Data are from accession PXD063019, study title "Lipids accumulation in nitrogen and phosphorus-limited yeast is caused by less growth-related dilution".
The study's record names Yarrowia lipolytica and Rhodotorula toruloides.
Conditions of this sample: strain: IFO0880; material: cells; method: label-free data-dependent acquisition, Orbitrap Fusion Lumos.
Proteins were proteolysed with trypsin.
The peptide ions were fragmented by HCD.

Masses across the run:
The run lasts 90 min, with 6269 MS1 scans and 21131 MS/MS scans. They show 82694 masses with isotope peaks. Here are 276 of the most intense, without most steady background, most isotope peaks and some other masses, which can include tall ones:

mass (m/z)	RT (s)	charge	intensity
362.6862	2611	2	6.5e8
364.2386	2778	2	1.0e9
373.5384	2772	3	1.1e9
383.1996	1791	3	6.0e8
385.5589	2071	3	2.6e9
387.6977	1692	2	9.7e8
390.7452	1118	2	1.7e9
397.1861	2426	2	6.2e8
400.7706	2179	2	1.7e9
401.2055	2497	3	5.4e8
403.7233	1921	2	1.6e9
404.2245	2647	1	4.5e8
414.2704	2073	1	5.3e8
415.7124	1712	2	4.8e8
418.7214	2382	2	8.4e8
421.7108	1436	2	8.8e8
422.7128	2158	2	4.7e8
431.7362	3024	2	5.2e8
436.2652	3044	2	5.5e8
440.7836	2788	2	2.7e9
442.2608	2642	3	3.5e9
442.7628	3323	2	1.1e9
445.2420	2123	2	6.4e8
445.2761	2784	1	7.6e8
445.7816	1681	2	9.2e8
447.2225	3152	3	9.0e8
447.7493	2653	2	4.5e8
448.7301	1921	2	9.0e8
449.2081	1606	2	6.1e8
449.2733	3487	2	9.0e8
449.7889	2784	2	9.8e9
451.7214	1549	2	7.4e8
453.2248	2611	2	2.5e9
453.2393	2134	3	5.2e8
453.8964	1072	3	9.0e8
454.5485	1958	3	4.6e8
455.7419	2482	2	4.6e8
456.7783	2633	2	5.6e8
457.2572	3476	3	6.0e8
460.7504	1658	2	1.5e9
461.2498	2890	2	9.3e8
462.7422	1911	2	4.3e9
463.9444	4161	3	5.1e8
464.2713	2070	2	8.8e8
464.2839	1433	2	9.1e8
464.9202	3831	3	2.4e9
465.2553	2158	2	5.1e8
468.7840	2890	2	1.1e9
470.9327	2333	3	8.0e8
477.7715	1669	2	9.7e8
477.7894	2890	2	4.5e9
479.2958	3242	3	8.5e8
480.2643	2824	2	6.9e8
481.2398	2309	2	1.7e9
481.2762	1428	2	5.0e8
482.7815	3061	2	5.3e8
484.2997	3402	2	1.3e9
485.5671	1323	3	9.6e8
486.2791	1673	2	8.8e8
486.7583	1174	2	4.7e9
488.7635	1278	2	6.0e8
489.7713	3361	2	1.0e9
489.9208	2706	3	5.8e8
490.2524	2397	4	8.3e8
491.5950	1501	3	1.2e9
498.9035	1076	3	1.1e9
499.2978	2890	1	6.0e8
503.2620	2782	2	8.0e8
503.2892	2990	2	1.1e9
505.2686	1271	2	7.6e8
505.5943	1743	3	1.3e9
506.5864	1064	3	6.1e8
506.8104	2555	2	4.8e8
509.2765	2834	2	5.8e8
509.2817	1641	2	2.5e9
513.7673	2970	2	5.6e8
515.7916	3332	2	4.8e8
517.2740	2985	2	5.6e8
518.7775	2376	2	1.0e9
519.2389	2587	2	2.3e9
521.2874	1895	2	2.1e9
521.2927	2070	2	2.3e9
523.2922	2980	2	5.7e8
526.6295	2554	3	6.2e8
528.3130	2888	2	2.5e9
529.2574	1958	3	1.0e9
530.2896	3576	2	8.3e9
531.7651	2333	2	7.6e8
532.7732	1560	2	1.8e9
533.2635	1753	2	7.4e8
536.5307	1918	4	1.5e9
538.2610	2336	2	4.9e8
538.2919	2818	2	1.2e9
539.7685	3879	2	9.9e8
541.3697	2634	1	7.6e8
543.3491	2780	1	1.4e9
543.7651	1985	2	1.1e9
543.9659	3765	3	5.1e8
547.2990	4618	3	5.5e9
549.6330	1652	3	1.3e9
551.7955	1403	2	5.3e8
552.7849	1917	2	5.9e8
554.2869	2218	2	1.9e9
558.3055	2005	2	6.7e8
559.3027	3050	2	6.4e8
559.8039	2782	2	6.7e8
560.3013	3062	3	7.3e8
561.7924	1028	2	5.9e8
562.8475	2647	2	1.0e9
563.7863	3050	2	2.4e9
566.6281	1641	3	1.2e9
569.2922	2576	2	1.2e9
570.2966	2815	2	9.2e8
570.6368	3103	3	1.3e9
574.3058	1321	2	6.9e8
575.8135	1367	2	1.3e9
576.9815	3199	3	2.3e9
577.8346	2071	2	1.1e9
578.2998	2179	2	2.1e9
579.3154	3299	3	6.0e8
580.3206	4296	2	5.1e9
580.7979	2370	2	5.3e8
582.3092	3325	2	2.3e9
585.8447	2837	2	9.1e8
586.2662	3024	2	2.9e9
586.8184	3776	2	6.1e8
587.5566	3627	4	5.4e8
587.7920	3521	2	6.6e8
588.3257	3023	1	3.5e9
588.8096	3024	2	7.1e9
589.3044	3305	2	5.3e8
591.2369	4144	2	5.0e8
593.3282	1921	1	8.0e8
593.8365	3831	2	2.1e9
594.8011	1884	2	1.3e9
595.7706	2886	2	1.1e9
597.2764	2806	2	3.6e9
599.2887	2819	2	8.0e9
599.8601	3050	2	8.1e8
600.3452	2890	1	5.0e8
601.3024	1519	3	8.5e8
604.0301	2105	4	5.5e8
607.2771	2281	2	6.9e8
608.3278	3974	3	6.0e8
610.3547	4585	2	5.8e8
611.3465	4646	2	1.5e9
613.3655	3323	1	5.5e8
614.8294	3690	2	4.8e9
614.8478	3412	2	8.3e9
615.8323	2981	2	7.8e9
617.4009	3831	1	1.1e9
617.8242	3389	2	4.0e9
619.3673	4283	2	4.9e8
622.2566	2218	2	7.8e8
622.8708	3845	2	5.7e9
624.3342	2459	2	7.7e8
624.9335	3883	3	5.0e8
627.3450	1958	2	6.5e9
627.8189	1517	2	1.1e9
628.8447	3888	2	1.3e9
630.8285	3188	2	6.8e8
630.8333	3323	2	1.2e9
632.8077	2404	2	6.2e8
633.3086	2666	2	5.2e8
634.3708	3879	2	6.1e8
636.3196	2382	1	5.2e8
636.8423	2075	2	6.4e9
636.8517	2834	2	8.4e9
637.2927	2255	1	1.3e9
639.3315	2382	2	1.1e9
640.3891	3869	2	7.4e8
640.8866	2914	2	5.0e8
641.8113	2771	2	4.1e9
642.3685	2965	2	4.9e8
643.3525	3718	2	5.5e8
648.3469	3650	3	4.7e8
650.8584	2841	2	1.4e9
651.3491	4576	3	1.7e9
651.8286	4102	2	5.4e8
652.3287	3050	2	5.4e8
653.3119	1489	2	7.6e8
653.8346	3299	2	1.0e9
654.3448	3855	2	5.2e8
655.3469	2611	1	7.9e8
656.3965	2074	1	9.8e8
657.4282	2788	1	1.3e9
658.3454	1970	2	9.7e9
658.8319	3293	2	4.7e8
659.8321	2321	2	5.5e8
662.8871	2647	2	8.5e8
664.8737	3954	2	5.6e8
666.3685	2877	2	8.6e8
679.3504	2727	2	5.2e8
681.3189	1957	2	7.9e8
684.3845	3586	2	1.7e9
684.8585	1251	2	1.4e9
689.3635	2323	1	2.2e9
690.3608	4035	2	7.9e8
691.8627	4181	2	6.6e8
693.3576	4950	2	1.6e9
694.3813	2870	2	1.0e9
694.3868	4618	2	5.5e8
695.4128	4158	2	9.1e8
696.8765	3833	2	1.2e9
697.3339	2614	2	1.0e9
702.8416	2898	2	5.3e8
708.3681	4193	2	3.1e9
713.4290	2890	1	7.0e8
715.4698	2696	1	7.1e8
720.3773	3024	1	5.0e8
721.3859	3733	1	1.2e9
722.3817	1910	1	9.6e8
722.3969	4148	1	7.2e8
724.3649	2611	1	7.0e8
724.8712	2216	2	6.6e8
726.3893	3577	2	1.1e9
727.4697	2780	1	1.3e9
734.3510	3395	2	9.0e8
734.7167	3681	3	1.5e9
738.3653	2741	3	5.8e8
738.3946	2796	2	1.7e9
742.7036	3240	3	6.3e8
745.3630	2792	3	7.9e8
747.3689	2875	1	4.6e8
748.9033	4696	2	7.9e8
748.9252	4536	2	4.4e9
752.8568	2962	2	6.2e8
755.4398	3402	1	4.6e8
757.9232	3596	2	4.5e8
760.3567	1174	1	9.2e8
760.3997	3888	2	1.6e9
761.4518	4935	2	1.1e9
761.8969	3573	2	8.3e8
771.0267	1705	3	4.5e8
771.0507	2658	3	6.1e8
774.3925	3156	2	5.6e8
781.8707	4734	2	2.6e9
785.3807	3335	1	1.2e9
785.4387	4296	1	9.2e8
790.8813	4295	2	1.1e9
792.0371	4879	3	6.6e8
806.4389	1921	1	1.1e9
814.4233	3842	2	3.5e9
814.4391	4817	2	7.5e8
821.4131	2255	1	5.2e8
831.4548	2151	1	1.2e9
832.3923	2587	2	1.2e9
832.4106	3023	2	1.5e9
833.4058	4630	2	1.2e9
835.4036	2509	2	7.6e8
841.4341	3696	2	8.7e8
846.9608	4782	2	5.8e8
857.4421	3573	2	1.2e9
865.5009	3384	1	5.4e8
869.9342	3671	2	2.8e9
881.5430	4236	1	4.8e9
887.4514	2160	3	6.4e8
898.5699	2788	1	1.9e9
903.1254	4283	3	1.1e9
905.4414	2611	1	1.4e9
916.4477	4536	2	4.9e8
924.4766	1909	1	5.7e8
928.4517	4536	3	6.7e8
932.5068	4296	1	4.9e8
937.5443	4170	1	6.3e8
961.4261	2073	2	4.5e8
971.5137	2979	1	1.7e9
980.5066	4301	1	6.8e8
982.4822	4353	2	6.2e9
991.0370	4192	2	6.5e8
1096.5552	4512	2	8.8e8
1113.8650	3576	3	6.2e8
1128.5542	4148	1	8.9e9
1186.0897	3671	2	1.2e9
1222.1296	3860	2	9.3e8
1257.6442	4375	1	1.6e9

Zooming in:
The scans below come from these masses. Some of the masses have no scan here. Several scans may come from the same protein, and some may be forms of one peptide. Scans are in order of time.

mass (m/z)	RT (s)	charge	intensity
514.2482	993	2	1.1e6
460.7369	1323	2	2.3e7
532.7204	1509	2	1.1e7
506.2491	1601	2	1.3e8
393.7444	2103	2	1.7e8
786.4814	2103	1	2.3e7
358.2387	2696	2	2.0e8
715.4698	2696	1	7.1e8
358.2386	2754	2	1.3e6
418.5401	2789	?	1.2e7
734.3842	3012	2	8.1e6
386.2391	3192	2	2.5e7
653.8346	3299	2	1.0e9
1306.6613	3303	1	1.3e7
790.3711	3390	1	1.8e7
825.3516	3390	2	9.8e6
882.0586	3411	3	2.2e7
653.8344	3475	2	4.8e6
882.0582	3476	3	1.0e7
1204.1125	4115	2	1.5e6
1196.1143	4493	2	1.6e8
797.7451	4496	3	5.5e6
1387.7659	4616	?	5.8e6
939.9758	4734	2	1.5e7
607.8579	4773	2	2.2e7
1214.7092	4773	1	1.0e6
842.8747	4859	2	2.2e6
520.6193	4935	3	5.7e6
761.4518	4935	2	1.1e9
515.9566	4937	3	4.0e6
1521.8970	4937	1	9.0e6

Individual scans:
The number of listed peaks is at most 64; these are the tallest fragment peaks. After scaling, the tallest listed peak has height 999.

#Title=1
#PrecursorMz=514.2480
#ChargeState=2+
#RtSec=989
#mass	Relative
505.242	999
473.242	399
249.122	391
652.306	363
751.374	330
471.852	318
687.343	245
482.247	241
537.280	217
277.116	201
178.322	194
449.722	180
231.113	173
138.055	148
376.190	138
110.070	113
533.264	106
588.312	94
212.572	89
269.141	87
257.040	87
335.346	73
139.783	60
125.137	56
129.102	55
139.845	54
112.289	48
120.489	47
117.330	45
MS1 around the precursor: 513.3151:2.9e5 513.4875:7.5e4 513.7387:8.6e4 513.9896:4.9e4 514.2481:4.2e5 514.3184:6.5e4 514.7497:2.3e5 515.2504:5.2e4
Ion assignments: y4 (537.280), y4^2 (269.141), y5 +D (652.306), y6 +V (751.374), y7^2 +F (449.722), b2 +EF (277.116), b3 +V (376.190), y1-H2O (129.102), y5-CH4SO (588.312), a2 (249.122), precursor-CH4SO^2 (482.247), precursor-H2O^2 (505.242)
Rank 1: EFVDSM(ox)RK
Confidence: 90%
Lower-ranked matches: none in contention

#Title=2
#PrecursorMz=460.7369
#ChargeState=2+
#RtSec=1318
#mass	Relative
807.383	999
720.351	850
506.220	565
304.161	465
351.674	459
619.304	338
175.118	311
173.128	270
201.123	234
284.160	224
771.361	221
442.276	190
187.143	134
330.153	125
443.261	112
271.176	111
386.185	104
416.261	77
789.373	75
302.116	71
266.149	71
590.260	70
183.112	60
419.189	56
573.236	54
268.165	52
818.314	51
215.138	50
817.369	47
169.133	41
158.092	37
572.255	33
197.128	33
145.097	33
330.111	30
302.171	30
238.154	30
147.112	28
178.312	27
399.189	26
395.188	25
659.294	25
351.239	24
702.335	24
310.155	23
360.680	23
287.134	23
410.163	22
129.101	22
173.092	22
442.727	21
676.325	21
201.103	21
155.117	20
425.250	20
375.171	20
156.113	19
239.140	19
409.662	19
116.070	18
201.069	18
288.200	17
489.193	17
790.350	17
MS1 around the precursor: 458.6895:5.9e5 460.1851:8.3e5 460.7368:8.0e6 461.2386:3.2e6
Ion assignments: y1 +R (175.118), y2 +E (304.161), y3 +D (419.189), y4 +S (506.220), y5 +I (619.304), y5^2 (310.155), y6 +T (720.351), y6^2 (360.680), y7 +S (807.383), b2 +IS (201.123), b3 +T (302.171), y1-NH3 (158.092), y2-NH3 (287.134), y4-NH3 (489.193), y6-H2O (702.335), y6-H2O^2 (351.674), y7-H2O (789.373), y7-NH3 (790.350), y7-H2O^2 (395.188), b2-H2O (183.112), b3-H2O (284.160), a2 (173.128), internal TI-CO (187.143), internal TI-H2O (197.128), internal TI (215.138)
Rank 1: ISTISDER
Confidence: 99%
Lower-ranked matches: none in contention

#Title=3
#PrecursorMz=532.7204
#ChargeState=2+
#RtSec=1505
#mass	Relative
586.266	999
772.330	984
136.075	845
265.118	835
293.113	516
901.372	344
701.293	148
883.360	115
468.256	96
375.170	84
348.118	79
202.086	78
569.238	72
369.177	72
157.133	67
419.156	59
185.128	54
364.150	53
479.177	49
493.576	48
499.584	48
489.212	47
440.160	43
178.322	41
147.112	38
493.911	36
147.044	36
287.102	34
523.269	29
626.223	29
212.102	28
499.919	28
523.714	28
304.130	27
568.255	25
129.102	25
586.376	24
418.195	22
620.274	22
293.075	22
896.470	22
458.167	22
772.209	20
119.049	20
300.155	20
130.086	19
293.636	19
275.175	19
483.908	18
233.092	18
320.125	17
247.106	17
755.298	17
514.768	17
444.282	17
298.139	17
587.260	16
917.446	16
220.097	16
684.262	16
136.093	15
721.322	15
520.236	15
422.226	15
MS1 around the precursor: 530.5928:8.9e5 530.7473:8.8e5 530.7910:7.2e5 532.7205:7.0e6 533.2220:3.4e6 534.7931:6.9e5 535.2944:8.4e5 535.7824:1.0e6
Ion assignments: y1 +K (147.112), y2 +C(nem) (375.170), y3 +N (489.212), y4 +P (586.266), y4^2 (293.636), y5 +D (701.293), y6 +A (772.330), y7 +E (901.372), b2 +YE (293.113), b3 +A (364.150), b4 +D (479.177), y1-H2O (129.102), y1-NH3 (130.086), y4-H2O (568.255), y4-NH3 (569.238), y5-NH3 (684.262), y6-NH3 (755.298), y7-H2O (883.360), a2 (265.118), precursor-H2O^2 (523.714), internal PN (212.102), internal PNC(nem) (440.160), immonium Y (136.075)
Rank 1: YEADPNC(nem)K
Confidence: 99%
Lower-ranked matches: none in contention

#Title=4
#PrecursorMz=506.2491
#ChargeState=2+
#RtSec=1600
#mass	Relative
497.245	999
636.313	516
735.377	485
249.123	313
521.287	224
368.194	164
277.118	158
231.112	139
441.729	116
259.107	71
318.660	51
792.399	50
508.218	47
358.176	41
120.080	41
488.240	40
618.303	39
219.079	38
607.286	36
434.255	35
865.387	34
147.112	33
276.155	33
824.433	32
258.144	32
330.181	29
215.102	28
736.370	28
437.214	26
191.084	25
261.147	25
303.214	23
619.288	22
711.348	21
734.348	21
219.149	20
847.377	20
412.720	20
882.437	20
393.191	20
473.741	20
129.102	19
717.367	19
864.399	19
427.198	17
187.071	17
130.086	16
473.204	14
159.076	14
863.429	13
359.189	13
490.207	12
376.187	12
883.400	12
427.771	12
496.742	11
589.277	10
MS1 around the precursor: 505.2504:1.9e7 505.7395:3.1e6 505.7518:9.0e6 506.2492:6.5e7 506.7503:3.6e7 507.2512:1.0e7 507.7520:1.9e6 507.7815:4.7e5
Compared with scan 1, this peptide measures about 16.00 Da lighter. Recurring here: scan 1's b2 and b3. Shifted by that mass, divided by the ion's charge: scan 1's y4 to 521.287, y4^2 to 261.147, y5 to 636.313, y6 to 735.377, y7^2 to 441.729.
Ion assignments: y1 +K (147.112), y2 +R (303.214), y3 +M (434.255), y4 +S (521.287), y4^2 (261.147), y5 +D (636.313), y5^2 (318.660), y6 +V (735.377), y6^2 (368.194), y7^2 +F (441.729), b2 +EF (277.118), b3 +V (376.187), b7 (865.387), y1-H2O (129.102), y1-NH3 (130.086), y5-H2O (618.303), y5-NH3 (619.288), y6-H2O (717.367), y6-H2O^2 (359.189), b2-H2O (259.107), b3-H2O (358.176), b4-H2O (473.204), b7-H2O (847.377), a2 (249.123), precursor-H2O^2 (497.245), internal SM-CO (191.084), internal VD (215.102), internal SM (219.079), internal DSMR (490.207), immonium F (120.080)
Rank 1: EFVDSMRK
Confidence: 99%
Lower-ranked matches: none in contention

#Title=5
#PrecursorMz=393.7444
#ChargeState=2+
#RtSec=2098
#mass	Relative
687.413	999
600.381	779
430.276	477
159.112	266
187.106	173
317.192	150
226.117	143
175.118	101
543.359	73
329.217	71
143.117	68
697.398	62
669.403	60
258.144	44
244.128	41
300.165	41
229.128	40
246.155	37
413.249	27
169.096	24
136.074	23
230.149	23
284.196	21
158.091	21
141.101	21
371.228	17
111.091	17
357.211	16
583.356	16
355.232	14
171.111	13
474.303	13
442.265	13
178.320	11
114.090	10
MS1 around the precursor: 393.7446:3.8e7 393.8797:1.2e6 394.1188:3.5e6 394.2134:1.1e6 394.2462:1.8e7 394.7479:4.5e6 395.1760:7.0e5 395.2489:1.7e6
Ion assignments: y1 +R (175.118), y2 +A (246.155), y3 +A (317.192), y4 +L (430.276), y5 +I (543.359), y6 +G (600.381), y7 +S (687.413), b2 +VS (187.106), b3 +G (244.128), b4 +I (357.211), y1-NH3 (158.091), y2-NH3 (229.128), y3-NH3 (300.165), y4-NH3 (413.249), y6-NH3 (583.356), y7-H2O (669.403), b2-H2O (169.096), b3-H2O (226.117), a2 (159.112), a4 (329.217), internal GI-CO (143.117), internal GI (171.111), internal SGI (258.144), internal GIL (284.196), internal GILA (355.232), internal SGIL (371.228)
Rank 1: VSGILAAR
Confidence: 99%
Lower-ranked matches: none in contention

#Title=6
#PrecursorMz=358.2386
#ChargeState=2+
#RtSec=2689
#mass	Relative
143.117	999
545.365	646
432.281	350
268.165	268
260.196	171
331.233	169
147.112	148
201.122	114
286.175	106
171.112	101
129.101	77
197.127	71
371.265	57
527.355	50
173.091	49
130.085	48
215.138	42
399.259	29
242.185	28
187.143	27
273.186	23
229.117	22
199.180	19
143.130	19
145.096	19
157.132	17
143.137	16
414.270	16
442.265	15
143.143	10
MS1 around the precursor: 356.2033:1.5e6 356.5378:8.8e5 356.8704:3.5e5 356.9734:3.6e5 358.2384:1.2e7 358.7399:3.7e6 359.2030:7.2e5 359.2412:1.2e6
Ion assignments: y1 +K (147.112), y2 +L (260.196), y3 +A (331.233), y4 +T (432.281), y5 +I (545.365), y5^2 (273.186), b2 +GI (171.112), y1-H2O (129.101), y1-NH3 (130.085), y2-H2O (242.185), y4-H2O (414.270), y5-H2O (527.355), a2 (143.117), internal TA-CO (145.096), internal TA (173.091), internal IT-CO (187.143), internal IT-H2O (197.127), internal IT (215.138), internal ITA-H2O (268.165), internal ITA (286.175), internal IITA (399.259)
Rank 1: GIITALK
Confidence: 85%
Lower-ranked matches: other, probability 15%

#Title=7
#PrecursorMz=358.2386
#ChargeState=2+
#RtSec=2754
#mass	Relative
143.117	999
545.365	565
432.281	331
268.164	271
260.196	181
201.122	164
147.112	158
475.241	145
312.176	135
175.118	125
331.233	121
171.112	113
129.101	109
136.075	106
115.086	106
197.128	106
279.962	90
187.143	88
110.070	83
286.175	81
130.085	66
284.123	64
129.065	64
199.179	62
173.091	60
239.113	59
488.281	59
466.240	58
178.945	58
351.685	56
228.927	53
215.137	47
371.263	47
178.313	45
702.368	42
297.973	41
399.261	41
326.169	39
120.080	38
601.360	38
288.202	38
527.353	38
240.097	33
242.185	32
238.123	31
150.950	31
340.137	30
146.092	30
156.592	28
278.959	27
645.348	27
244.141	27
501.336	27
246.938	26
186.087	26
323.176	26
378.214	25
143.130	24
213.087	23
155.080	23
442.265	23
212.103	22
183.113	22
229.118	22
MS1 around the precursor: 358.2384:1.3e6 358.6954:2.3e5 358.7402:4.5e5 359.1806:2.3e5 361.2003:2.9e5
Same precursor as scan 6. Recurring here: scan 6's b2, y1, y2, y3, y4 and y5.
Ion assignments: y1 +K (147.112), y2 +L (260.196), y3 +A (331.233), y4 +T (432.281), y5 +I (545.365), b2 +GI (171.112), y1-H2O (129.101), y1-NH3 (130.085), y2-H2O (242.185), y5-H2O (527.353), a2 (143.117), internal TA-H2O (155.080), internal TA (173.091), internal IT-CO (187.143), internal IT-H2O (197.128), internal IT (215.137), internal ITA-H2O (268.164), internal ITA (286.175), internal IITA (399.261)
Rank 1: GIITALK
Confidence: 85%
Lower-ranked matches: other, probability 15%

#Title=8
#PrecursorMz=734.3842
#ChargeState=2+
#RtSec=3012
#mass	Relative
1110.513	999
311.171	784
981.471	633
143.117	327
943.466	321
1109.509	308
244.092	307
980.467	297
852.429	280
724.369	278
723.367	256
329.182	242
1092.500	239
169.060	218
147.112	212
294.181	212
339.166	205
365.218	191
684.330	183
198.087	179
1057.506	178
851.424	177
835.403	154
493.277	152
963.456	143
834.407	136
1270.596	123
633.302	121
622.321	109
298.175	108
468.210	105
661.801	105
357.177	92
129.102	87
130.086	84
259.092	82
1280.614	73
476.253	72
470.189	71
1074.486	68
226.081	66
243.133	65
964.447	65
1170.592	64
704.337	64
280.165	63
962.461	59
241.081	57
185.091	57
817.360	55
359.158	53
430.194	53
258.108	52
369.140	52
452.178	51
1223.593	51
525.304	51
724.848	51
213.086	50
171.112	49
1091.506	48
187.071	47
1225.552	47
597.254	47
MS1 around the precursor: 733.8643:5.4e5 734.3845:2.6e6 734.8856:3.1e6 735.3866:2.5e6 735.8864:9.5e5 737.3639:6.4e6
Ion assignments: y1 +K (147.112), y6 (633.302), y7 +A (704.337), y10 +PAA (943.466), y11 +N (1057.506), y12 +I (1170.592), b2 +PS (185.091), b3 +I (298.175), b5 +IN (525.304), y1-H2O (129.102), y1-NH3 (130.086), b3-H2O (280.165)
Rank 1: PSIINPAAAPMSNGK
Confidence: 90%
Lower-ranked matches: none in contention

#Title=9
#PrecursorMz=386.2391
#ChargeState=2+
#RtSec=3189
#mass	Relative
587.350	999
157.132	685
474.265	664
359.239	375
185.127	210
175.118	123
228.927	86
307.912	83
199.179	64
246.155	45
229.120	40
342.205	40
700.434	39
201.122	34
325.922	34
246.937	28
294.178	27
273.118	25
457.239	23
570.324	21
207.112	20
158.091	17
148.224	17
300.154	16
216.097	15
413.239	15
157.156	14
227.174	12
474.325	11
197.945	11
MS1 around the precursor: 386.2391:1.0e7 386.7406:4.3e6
Ion assignments: y1 +R (175.118), y2 +A (246.155), y3 +L (359.239), y4 +D (474.265), y5 +I (587.350), y5^2 (294.178), y6 +L (700.434), b2 +AL (185.127), b4 +ID (413.239), y1-NH3 (158.091), y4-NH3 (457.239), y4-NH3^2 (229.120), y5-NH3 (570.324), y6-NH3^2 (342.205), a2 (157.132), internal LI-CO (199.179), internal LI (227.174), internal DLA (300.154)
Rank 1: ALIDLAR
Confidence: 60%
Lower-ranked matches: AILDLAR, probability 35%
Leucine and isoleucine cannot be told apart here.

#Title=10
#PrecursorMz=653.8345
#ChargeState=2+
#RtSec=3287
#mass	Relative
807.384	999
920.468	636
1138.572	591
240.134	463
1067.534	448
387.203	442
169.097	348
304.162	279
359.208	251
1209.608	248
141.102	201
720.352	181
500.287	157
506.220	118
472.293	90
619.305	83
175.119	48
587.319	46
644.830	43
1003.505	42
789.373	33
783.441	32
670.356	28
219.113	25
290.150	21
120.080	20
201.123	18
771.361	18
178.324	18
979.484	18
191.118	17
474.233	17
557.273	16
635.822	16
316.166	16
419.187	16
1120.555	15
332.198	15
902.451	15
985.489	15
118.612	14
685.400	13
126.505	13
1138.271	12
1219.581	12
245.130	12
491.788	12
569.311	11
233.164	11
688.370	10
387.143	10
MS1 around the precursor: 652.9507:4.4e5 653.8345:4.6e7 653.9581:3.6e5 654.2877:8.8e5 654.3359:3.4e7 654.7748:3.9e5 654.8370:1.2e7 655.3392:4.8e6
Relative to scan 2, the neutral mass is about 386.20 Da heavier. The peaks in common include scan 2's y1, y2, y3, y4, y5, y6 and y7. Shifted by that mass: scan 2's b2 to 587.319 (b6 here), b3 to 688.370 (b7 here).
Ion assignments: y1 +R (175.119), y2 +E (304.162), y3 +D (419.187), y4 +S (506.220), y5 +I (619.305), y6 +T (720.352), y7 +S (807.384), y8 +I (920.468), y9 +F (1067.534), y10 +A (1138.572), y11 +A (1209.608), b2 +PA (169.097), b3 +A (240.134), b4 +F (387.203), b5 +I (500.287), b6 +S (587.319), b7 +T (688.370), b10 +ISD (1003.505), y7-H2O (789.373), y8-H2O (902.451), y10-H2O (1120.555), b6-H2O (569.311), b7-H2O (670.356), b8-H2O (783.441), b10-H2O (985.489), a2 (141.102), a4 (359.208), a5 (472.293), precursor-H2O^2 (644.830), internal AF-CO (191.118), internal IS (201.123), internal AF (219.113), internal AAF (290.150), internal AFI (332.198), immonium F (120.080)
Rank 1: PAAFISTISDER
Confidence: 99%
Lower-ranked matches: none in contention

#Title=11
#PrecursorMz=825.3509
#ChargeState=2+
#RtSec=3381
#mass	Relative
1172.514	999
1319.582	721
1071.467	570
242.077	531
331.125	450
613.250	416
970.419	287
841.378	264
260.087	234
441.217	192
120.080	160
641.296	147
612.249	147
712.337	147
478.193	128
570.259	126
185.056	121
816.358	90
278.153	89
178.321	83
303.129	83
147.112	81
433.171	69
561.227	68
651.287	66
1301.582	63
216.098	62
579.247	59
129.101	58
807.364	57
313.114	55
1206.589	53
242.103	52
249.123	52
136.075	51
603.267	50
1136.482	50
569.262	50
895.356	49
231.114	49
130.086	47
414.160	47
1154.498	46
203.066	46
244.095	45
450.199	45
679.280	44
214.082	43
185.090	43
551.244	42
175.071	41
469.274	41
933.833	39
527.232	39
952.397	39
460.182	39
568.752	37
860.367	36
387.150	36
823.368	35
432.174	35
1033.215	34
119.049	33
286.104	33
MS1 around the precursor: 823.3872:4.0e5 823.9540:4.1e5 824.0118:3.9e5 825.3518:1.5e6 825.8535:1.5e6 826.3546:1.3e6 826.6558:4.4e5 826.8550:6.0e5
Ion assignments: y1 +K (147.112), y2 +M (278.153), y3 +Y (441.217), y4 +E (570.259), y5 +A (641.296), y6 +A (712.337), y7 +E (841.378), y8 +E (970.419), y9 +T (1071.467), y10 +T (1172.514), y11 +F (1319.582), b2 +N(deam)S (203.066), b3 +G (260.087), b4 +A (331.125), b5 +F (478.193), y1-H2O (129.101), y1-NH3 (130.086), y7-H2O (823.368), y9-H2O^2 (527.232), y10-H2O (1154.498), y11-H2O (1301.582), y11-H2O^2 (651.287), b2-H2O (185.056), b3-H2O (242.077), b4-H2O (313.114), b5-H2O (460.182), b6-H2O (561.227), a2 (175.071), a4 (303.129), a5 (450.199), internal SGA (216.098), internal FT-H2O (231.114), internal FT (249.123), immonium F (120.080), immonium Y (136.075)
Rank 1: N(deam)SGAFTTEEAAEYMK
Confidence: 99%
Lower-ranked matches: none in contention

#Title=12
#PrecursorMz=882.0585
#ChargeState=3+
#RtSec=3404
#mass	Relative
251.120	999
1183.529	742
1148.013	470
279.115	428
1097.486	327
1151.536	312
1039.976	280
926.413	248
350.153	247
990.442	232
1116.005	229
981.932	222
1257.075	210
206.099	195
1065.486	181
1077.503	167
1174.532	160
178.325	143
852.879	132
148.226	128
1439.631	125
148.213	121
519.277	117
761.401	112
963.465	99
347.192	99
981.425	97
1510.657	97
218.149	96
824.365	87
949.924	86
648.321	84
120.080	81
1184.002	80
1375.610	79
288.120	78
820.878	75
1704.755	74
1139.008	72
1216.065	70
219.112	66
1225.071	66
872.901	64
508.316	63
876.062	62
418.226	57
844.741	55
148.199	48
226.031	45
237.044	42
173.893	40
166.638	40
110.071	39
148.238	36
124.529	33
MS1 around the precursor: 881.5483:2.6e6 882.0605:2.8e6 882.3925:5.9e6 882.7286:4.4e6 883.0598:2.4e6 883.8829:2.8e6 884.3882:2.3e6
Ion assignments: y2 +AK (218.149), y3 +E (347.192), y4 +A (418.226), y5 +T (519.277), y6 +E (648.321), y7 +L (761.401), y9 +SD (963.465), y10 +N (1077.503), y14 (1439.631), y15 +A (1510.657), y16^2 +H (824.365), y17 +G (1704.755), y17^2 (852.879), y18^2 +F (926.413), y19^2 +Q (990.442), y20^2 +V (1039.976), y21^2 +D (1097.486), y22^2 +T (1148.013), y23^2 +A (1183.529), y24^2 +F (1257.075), b2 +MF (279.115), b3 +A (350.153), y17-CH4SO^2 (820.878), y19-H2O^2 (981.425), y19-NH3^2 (981.932), y21-CH4SO^2 (1065.486), y22-CH4SO^2 (1116.005), y22-H2O^2 (1139.008), y23-CH4SO^2 (1151.536), y23-H2O^2 (1174.532), y24-CH4SO^2 (1225.071), a2 (251.120), precursor-H2O^3 (876.062), internal FA (219.112), internal ATD (288.120), immonium H (110.071), immonium F (120.080)
Rank 1: MFATDVQFGHAGSM(ox)ANSDLETAEAK
Confidence: 99%
Lower-ranked matches: none in contention

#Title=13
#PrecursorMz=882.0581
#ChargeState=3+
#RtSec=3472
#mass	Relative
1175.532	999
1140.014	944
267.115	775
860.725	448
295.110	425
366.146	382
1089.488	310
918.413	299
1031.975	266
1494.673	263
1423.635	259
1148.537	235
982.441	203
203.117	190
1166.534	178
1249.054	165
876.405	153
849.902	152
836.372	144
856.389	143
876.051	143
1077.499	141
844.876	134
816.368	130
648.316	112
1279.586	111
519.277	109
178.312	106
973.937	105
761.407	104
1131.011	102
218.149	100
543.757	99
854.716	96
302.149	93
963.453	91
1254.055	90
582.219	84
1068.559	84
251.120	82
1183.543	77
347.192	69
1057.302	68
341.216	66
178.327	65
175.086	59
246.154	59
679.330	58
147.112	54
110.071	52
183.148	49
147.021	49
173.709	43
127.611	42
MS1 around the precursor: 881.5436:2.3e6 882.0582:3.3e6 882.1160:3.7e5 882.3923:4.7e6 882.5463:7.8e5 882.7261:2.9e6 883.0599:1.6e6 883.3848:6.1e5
Same precursor as scan 12. A modification may sit on another residue here, which would move the fragments between the two sites. Recurring here: that scan's y2, y3, y5, y6, y7, y9 and y10.
Ion assignments: y1 +K (147.112), y2 +A (218.149), y3 +E (347.192), y5 +TA (519.277), y6 +E (648.316), y7 +L (761.407), y9 +SD (963.453), y10 +N (1077.499), y11 +A (1148.537), y12 +M (1279.586), y14 +GS (1423.635), y15 +A (1494.673), y16^2 +H (816.368), y17^2 +G (844.876), y18^2 +F (918.413), y19^2 +Q (982.441), y20^2 +V (1031.975), y21^2 +D (1089.488), y22^2 +T (1140.014), y23^2 +A (1175.532), y24^2 +F (1249.054), b2 +M(ox)F (295.110), b3 +A (366.146), b5 +TD (582.219), y17-NH3^2 (836.372), y19-NH3^2 (973.937), y22-H2O^2 (1131.011), y23-H2O^2 (1166.534), b3-CH4SO (302.149), a2 (267.115), precursor-CH4SO^3 (860.725), precursor-H2O^3 (876.051), immonium H (110.071)
Rank 1: M(ox)FATDVQFGHAGSMANSDLETAEAK
Confidence: 99%
Lower-ranked matches: none in contention

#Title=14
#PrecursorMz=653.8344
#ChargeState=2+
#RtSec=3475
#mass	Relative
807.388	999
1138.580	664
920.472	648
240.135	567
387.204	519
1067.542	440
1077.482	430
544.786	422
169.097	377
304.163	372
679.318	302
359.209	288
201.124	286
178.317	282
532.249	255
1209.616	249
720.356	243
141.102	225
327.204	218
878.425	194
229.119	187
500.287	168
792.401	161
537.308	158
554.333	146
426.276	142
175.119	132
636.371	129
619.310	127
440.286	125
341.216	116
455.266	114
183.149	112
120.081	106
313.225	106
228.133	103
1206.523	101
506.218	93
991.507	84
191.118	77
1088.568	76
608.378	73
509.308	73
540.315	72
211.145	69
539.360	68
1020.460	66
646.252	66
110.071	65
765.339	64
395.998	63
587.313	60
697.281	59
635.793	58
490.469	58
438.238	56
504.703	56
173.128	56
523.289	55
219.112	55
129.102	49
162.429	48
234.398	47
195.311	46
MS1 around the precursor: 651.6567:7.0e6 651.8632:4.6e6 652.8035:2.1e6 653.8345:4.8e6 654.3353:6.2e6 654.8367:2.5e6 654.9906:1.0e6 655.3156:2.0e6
The same precursor as scan 10, but 3 min later. The peaks in common include that scan's y4, y5, y6, y7, y8, y9, y10 and y11.
Ion assignments: y1 +R (175.119), y2 +E (304.163), y4 +SD (506.218), y5 +I (619.310), y6 +T (720.356), y7 +S (807.388), y8 +I (920.472), y9 +F (1067.542), y10 +A (1138.580), y11 +A (1209.616), b2 +PA (169.097), b3 +A (240.135), b4 +F (387.204), b5 +I (500.287), b6 +S (587.313), a2 (141.102), a4 (359.209), internal IS-CO (173.128), internal AF-CO (191.118), internal IS (201.124), internal AF (219.112), immonium F (120.081)
Rank 1: PAAFISTISDER
Confidence: 99%
Lower-ranked matches: none in contention

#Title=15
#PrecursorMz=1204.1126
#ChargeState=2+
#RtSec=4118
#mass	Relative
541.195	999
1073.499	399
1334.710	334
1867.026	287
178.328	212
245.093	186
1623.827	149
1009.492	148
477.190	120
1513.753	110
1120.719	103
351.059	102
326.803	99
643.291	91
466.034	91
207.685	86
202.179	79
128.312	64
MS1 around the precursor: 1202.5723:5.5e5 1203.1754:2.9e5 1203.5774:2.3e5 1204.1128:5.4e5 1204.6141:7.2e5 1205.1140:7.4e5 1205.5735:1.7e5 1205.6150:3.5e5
Ion assignments: y4 (541.195), y9 (1073.499), y14 (1623.827), b13 (1334.710), b18 (1867.026), y9-CH4SO (1009.492), internal PM(ox) (245.093)
Rank 1: LVGDGTIQPKPEVPPPQIPM(ox)DY
Confidence: 55%
Lower-ranked matches: other, probability 45%

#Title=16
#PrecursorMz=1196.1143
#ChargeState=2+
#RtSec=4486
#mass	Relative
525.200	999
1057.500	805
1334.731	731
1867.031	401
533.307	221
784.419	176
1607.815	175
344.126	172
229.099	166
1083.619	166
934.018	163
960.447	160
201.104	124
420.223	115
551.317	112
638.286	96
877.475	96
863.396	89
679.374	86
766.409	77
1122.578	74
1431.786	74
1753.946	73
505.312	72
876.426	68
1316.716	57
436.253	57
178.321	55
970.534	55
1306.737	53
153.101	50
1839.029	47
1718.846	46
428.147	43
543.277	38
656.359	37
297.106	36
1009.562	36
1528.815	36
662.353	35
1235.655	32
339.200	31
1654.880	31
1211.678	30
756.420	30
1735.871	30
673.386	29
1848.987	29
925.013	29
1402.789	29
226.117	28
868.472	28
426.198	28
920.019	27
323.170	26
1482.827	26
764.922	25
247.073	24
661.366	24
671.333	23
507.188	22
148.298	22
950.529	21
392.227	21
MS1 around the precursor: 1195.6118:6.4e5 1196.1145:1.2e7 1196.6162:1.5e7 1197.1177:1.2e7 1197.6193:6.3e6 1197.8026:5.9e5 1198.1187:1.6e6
Ion assignments: y2 +DY (297.106), y3 +M (428.147), y4 +P (525.200), y5 +I (638.286), y7 +PQ (863.396), y8 +P (960.447), y9 +P (1057.500), y14 (1607.815), y15 +Q (1735.871), b6 (543.277), b7 +I (656.359), b8 +Q (784.419), b10 +PK (1009.562), b12 +PE (1235.655), b13 +V (1334.731), b14 +P (1431.786), b15^2 +P (764.922), b17 +PQ (1753.946), b17^2 (877.475), b18 +I (1867.031), b18^2 (934.018), y4-H2O (507.188), y15-NH3 (1718.846), b8-H2O (766.409), b13-H2O (1316.716), b17-H2O^2 (868.472), b18-H2O^2 (925.013), a8 (756.420), a13 (1306.737), a18 (1839.029), internal PM-CO (201.104), internal QP (226.117), internal PM (229.099), internal MD (247.073), internal PPQ (323.170), internal IQP (339.200), internal PMD (344.126), internal PPPQ (420.223), internal PPQI (436.253), internal PPPQI (533.307), internal PKPEV (551.317)
Rank 1: LVGDGTIQPKPEVPPPQIPMDY
Confidence: 99%
Lower-ranked matches: none in contention

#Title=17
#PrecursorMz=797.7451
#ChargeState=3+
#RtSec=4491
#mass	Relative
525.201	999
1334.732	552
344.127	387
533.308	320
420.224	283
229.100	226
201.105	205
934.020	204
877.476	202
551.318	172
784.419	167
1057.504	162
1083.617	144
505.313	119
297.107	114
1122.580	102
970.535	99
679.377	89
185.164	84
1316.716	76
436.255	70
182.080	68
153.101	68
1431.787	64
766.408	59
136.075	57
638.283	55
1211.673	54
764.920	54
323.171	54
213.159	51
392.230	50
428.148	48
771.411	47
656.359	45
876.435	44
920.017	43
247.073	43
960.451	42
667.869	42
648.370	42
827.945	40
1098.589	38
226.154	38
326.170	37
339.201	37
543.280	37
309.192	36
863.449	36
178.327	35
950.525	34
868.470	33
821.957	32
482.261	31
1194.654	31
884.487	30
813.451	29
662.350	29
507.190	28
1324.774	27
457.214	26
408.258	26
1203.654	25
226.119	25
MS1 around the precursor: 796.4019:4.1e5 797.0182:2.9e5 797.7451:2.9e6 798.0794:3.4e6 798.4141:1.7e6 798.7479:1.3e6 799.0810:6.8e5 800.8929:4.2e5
The same neutral mass as scan 16, at another charge and at about the same time. Shared peaks include that scan's b17^2, b18^2, y2, y3, y4, y5, y8 and y9.
Ion assignments: y1 +Y (182.080), y2 +D (297.107), y3 +M (428.148), y4 +P (525.201), y5 +I (638.283), y8 +PPQ (960.451), y9 +P (1057.504), b2 +LV (213.159), b6 (543.280), b7 +I (656.359), b8 +Q (784.419), b13 (1334.732), b13^2 (667.869), b14 +P (1431.787), b15^2 +P (764.920), b16^2 +P (813.451), b17^2 +Q (877.476), b18^2 +I (934.020), y4-H2O (507.190), b8-H2O (766.408), b13-H2O (1316.716), b17-H2O^2 (868.470), a2 (185.164), internal PM-CO (201.105), internal QP (226.119), internal PK (226.154), internal PM (229.100), internal MD (247.073), internal PPQ (323.171), internal PEV (326.170), internal IQP (339.201), internal PMD (344.127), internal PPPQ (420.224), internal PPQI (436.255), internal IPMD (457.214), internal PPPQI (533.308), internal PKPEV (551.318), internal PKPEVP (648.370), immonium Y (136.075)
Rank 1: LVGDGTIQPKPEVPPPQIPMDY
Confidence: 99%
Lower-ranked matches: none in contention

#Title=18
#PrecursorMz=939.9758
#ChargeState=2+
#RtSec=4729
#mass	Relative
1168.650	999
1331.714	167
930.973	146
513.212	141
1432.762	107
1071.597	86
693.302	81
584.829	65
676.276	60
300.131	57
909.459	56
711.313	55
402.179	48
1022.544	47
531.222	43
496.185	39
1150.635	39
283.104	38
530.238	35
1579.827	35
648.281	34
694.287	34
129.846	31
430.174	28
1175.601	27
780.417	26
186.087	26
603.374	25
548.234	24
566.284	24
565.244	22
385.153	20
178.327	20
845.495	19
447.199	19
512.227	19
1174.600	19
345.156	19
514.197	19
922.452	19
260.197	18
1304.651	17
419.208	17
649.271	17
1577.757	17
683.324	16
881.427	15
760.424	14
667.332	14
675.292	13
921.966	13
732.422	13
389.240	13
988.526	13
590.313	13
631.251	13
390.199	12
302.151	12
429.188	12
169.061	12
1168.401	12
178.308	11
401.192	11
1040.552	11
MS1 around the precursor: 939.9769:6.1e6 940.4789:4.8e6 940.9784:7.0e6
Ion assignments: y2 +LK (260.197), y3 +E (389.240), y5 +TL (603.374), y6 +E (732.422), y7 +L (845.495), y9 +PE (1071.597), y10 +P (1168.650), y10^2 (584.829), y11 +Y (1331.714), y12 +T (1432.762), y13 +F (1579.827), b2 +QG (186.087), b3 +N (300.131), b4 +F (447.199), b6 +TY (711.313), y10-H2O (1150.635), b2-NH3 (169.061), b3-NH3 (283.104), b4-H2O (429.188), b4-NH3 (430.174), b5-H2O (530.238), b5-NH3 (531.222), b6-H2O (693.302), b6-NH3 (694.287), a4 (419.208), precursor-H2O^2 (930.973), internal PPELE (566.284), internal PPELET (667.332)
Rank 1: QGNFTYPPELETLELK
Confidence: 99%
Lower-ranked matches: none in contention

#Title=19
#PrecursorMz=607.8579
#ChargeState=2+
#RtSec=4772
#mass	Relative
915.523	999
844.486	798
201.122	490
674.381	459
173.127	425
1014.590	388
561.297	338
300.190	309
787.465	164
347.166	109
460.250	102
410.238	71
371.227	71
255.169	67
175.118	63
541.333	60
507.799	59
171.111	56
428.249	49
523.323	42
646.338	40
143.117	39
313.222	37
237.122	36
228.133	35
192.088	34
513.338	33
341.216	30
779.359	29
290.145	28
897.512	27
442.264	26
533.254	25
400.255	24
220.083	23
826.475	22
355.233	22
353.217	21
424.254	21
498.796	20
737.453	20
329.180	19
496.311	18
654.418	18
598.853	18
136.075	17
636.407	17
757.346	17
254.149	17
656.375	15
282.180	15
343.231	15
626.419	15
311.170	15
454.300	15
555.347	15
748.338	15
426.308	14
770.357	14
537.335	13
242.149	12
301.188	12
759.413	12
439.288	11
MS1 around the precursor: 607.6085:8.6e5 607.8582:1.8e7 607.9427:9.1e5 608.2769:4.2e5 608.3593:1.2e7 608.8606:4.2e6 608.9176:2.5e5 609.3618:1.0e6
Ion assignments: y1 +R (175.118), y2 +D (290.145), y3 +G (347.166), y4 +I (460.250), y5 +T (561.297), y6 +L (674.381), y7 +L (787.465), y8 +G (844.486), y9 +A (915.523), y10 +V (1014.590), y10^2 (507.799), b2 +SL (201.122), b3 +V (300.190), b4 +A (371.227), b5 +G (428.249), b6 +L (541.333), b7 +L (654.418), y6-H2O (656.375), y6-NH3^2 (329.180), y8-H2O (826.475), y9-H2O (897.512), y10-H2O^2 (498.796), b3-H2O (282.180), b4-H2O (353.217), b5-H2O (410.238), b6-H2O (523.323), b7-H2O (636.407), b8-H2O (737.453), a2 (173.127), a4 (343.231), a5 (400.255), a6 (513.338), a7 (626.419), precursor-H2O^2 (598.853), internal VA-CO (143.117), internal VA (171.111), internal VAG (228.133), internal AGL (242.149), internal LVAG (341.216), internal AGLL (355.233)
Rank 1: SLVAGLLTIGDR
Confidence: 99%
Lower-ranked matches: none in contention

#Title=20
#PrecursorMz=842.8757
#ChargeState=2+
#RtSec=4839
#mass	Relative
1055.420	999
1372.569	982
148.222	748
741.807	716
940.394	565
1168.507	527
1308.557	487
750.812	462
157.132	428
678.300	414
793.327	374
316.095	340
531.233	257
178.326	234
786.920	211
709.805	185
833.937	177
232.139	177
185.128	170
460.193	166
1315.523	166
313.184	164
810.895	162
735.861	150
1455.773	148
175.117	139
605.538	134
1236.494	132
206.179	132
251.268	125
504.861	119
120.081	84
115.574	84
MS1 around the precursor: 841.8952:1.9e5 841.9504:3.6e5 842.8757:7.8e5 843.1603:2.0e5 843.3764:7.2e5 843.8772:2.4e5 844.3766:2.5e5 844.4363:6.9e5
Ion assignments: y1 +R (175.117), y2 +G (232.139), y3 +C(nem) (460.193), y4 +A (531.233), y5 +F (678.300), y6 +D (793.327), y7 +F (940.394), y8 +D (1055.420), y9 +L (1168.507), y11 +GM(ox) (1372.569), y12^2 +Q (750.812), b2 +AI (185.128), b3 +Q (313.184), y11-CH4SO (1308.557), y12-H2O^2 (741.807), a2 (157.132), immonium F (120.081)
Rank 1: AIQGM(ox)LDFDFAC(nem)GR
Confidence: 99%
Lower-ranked matches: none in contention

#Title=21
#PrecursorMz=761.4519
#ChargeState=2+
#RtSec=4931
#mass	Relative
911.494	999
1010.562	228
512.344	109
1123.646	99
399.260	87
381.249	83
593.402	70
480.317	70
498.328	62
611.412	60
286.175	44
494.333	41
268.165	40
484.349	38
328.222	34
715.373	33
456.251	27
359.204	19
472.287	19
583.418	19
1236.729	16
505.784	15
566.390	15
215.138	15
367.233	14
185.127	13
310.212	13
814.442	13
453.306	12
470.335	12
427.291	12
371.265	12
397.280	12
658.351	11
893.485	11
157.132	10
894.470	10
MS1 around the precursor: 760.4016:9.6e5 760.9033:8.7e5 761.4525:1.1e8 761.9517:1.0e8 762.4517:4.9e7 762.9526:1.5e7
Ion assignments: y3 +PSR (359.204), y4 +L (472.287), y6 +GE (658.351), y7 +G (715.373), y8 +V (814.442), y9 +P (911.494), y9^2 (456.251), y10 +V (1010.562), y10^2 (505.784), y11 +L (1123.646), y12 +L (1236.729), b2 +AL (185.127), b3 +T (286.175), b4 +L (399.260), b5 +L (512.344), b6 +V (611.412), y9-H2O (893.485), y9-NH3 (894.470), b3-H2O (268.165), b4-H2O (381.249), b5-H2O (494.333), b6-H2O (593.402), a2 (157.132), a4 (371.265), a5 (484.349), a6 (583.418), internal LT (215.138), internal LVP (310.212), internal LTL (328.222), internal TLLV (427.291)
Rank 1: ALTLLVPVGGELPSR
Confidence: 99%
Lower-ranked matches: none in contention

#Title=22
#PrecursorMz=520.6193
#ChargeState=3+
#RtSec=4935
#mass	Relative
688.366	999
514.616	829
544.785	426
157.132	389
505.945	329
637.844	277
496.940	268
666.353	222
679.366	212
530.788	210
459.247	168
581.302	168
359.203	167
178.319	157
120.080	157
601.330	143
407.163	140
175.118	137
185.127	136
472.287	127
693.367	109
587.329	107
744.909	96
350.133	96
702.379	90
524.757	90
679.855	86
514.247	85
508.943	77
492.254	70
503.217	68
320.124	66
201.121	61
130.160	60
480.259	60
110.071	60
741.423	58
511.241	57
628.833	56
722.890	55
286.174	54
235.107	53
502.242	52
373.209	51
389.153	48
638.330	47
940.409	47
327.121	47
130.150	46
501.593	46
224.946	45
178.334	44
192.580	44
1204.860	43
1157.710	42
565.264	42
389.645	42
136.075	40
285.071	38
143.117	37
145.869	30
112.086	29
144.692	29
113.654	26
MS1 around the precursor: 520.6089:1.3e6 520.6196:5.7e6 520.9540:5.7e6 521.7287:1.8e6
Compared with scan 21, this peptide measures about 37.95 Da heavier. The peaks in common include scan 21's b2, b3, y3 and y4. Shifted by that mass, divided by the ion's charge: that scan's y10^2 to 524.757.
Ion assignments: y1 +R (175.118), y3 +PS (359.203), y4 +L (472.287), y10^2 (524.757), y11^2 +L (581.302), y12^2 +L (637.844), y13^2 +T (688.366), y13^3 (459.247), y14^2 +L (744.909), y14^3 (496.940), b2 +AL (185.127), b3 +T (286.174), y12-H2O^2 (628.833), y13-H2O^2 (679.366), y13-NH3^2 (679.855), a2 (157.132), precursor-H2O^3 (514.616), immonium R-NH3 (112.086)
Rank 1: ALTLLVPVGGELPSR plus a calcium ion in place of two protons (+37.947 Da), site not determined
Confidence: 90%
Lower-ranked matches: none in contention

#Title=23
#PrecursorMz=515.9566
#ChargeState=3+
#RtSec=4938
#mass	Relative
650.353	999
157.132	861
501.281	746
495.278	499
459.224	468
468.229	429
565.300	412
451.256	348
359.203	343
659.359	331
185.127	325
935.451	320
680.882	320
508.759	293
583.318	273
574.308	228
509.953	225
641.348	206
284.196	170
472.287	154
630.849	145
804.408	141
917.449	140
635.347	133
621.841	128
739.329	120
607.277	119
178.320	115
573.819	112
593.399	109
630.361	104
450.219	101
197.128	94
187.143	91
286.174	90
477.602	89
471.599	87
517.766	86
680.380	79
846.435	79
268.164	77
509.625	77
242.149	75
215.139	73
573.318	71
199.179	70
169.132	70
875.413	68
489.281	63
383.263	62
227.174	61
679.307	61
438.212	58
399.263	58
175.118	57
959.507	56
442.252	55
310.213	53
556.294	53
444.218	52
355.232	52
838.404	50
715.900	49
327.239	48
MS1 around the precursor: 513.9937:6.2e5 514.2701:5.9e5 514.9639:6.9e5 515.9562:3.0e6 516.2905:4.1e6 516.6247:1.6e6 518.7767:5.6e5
Relative to scan 21, the neutral mass is about 23.96 Da heavier. The peaks in common include that scan's b2, b3, b4, y3 and y4. Moved by the same mass, divided by the ion's charge: scan 21's y7 to 739.329, y8 to 838.404, y9 to 935.451, y9^2 to 468.229, y10^2 to 517.766.
Ion assignments: y1 +R (175.118), y3 +PS (359.203), y4 +L (472.287), y7 +GGE(al) (739.329), y8 +V (838.404), y9 +P (935.451), y9^2 (468.229), y10^2 +V (517.766), y11^2 +L (574.308), y12^2 +L (630.849), b2 +AL (185.127), b3 +T (286.174), b4 +L (399.263), y5-H2O (607.277), y9-H2O (917.449), y9-H2O^2 (459.224), y10-H2O^2 (508.759), y11-H2O^2 (565.300), y12-H2O^2 (621.841), b3-H2O (268.164), b6-H2O (593.399), a2 (157.132), precursor-H2O^3 (509.953), internal VP-CO (169.132), internal LT-CO (187.143), internal VP (197.128), internal LL-CO (199.179), internal LT (215.139), internal LL (227.174), internal LVP (310.213)
Rank 1: ALTLLVPVGGELPSR and an aluminium ion in place of three protons (+23.958 Da), position not fixed by the fragments
Confidence: 90%
Lower-ranked matches: none in contention

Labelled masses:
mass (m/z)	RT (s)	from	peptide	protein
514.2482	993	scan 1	EFVDSM(ox)RK	ATP-citrate synthase (A0A0K3CJ29)
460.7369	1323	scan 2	ISTISDER	ATP-citrate synthase (A0A0K3CJ29)
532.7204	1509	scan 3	YEADPNC(nem)K	ATP-citrate synthase (A0A0K3CJ29)
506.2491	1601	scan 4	EFVDSMRK	ATP-citrate synthase (A0A0K3CJ29)
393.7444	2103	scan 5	VSGILAAR	Small subunit of acetolactate synthase-domain containing protein (A0A0K3CMP7)
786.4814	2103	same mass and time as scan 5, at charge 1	VSGILAAR	Small subunit of acetolactate synthase-domain containing protein (A0A0K3CMP7)
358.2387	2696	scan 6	GIITALK	ATP-citrate synthase (A0A0K3CJ29)
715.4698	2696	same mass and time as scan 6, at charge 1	GIITALK	ATP-citrate synthase (A0A0K3CJ29)
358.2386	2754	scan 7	GIITALK	ATP-citrate synthase (A0A0K3CJ29)
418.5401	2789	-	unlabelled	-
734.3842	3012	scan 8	PSIINPAAAPMSNGK	ATP-citrate synthase (A0A0K3CJ29)
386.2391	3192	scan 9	ALIDLAR (I or L uncertain)	D-xylose 1-dehydrogenase (NADP(+), D-xylono-1,5-lactone-forming) (A0A0K3CKJ4)
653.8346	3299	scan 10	PAAFISTISDER	ATP-citrate synthase (A0A0K3CJ29)
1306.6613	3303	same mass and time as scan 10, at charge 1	PAAFISTISDER	ATP-citrate synthase (A0A0K3CJ29)
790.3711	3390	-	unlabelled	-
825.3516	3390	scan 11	N(deam)SGAFTTEEAAEYMK	ATP-citrate synthase (A0A0K3CJ29)
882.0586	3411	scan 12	MFATDVQFGHAGSM(ox)ANSDLETAEAK	ATP-citrate synthase (A0A0K3CJ29)
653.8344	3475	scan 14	PAAFISTISDER	ATP-citrate synthase (A0A0K3CJ29)
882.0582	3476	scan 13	M(ox)FATDVQFGHAGSMANSDLETAEAK	ATP-citrate synthase (A0A0K3CJ29)
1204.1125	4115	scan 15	LVGDGTIQPKPEVPPPQIPM(ox)DY (uncertain)	ATP-citrate synthase (A0A0K3CJ29), if the peptide is right
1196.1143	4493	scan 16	LVGDGTIQPKPEVPPPQIPMDY	ATP-citrate synthase (A0A0K3CJ29)
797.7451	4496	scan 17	LVGDGTIQPKPEVPPPQIPMDY	ATP-citrate synthase (A0A0K3CJ29)
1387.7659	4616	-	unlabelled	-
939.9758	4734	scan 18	QGNFTYPPELETLELK	D-xylose 1-dehydrogenase (NADP(+), D-xylono-1,5-lactone-forming) (A0A0K3CKJ4)
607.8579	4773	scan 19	SLVAGLLTIGDR	ATP-citrate synthase (A0A0K3CJ29)
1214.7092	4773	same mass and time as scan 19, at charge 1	SLVAGLLTIGDR	ATP-citrate synthase (A0A0K3CJ29)
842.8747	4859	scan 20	AIQGM(ox)LDFDFAC(nem)GR	ATP-citrate synthase (A0A0K3CJ29)
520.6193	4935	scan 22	ALTLLVPVGGELPSR plus a calcium ion in place of two protons (+37.947 Da), site not determined	ATP-citrate synthase (A0A0K3CJ29)
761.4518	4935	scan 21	ALTLLVPVGGELPSR	ATP-citrate synthase (A0A0K3CJ29)
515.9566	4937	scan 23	ALTLLVPVGGELPSR with an aluminium ion in place of three protons (+23.958 Da); the site is not settled	ATP-citrate synthase (A0A0K3CJ29)
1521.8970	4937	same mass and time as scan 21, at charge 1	ALTLLVPVGGELPSR	ATP-citrate synthase (A0A0K3CJ29)

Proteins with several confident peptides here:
- Scans 1, 2, 3, 4, 6, 7, 8, 10, 11, 12, 13, 14, 16, 17, 19, 20, 21, 22 and 23: 12 peptides of ATP-citrate synthase (FGENESH: predicted gene_11.31, A0A0K3CJ29). These scans cover residues 163-177, 261-275, 405-411, 558-571, 754-761, 801-825, 854-875, 887-898, 973-984, 1008-1015 and 1089-1103 of its 1157 residues. Scan 15 may belong here too.
- Scans 9 and 18: 2 peptides of D-xylose 1-dehydrogenase (NADP(+), D-xylono-1,5-lactone-forming) (FGENESH: predicted gene_10.161, A0A0K3CKJ4). These scans cover residues 126-132 and 372-387 of its 387 residues.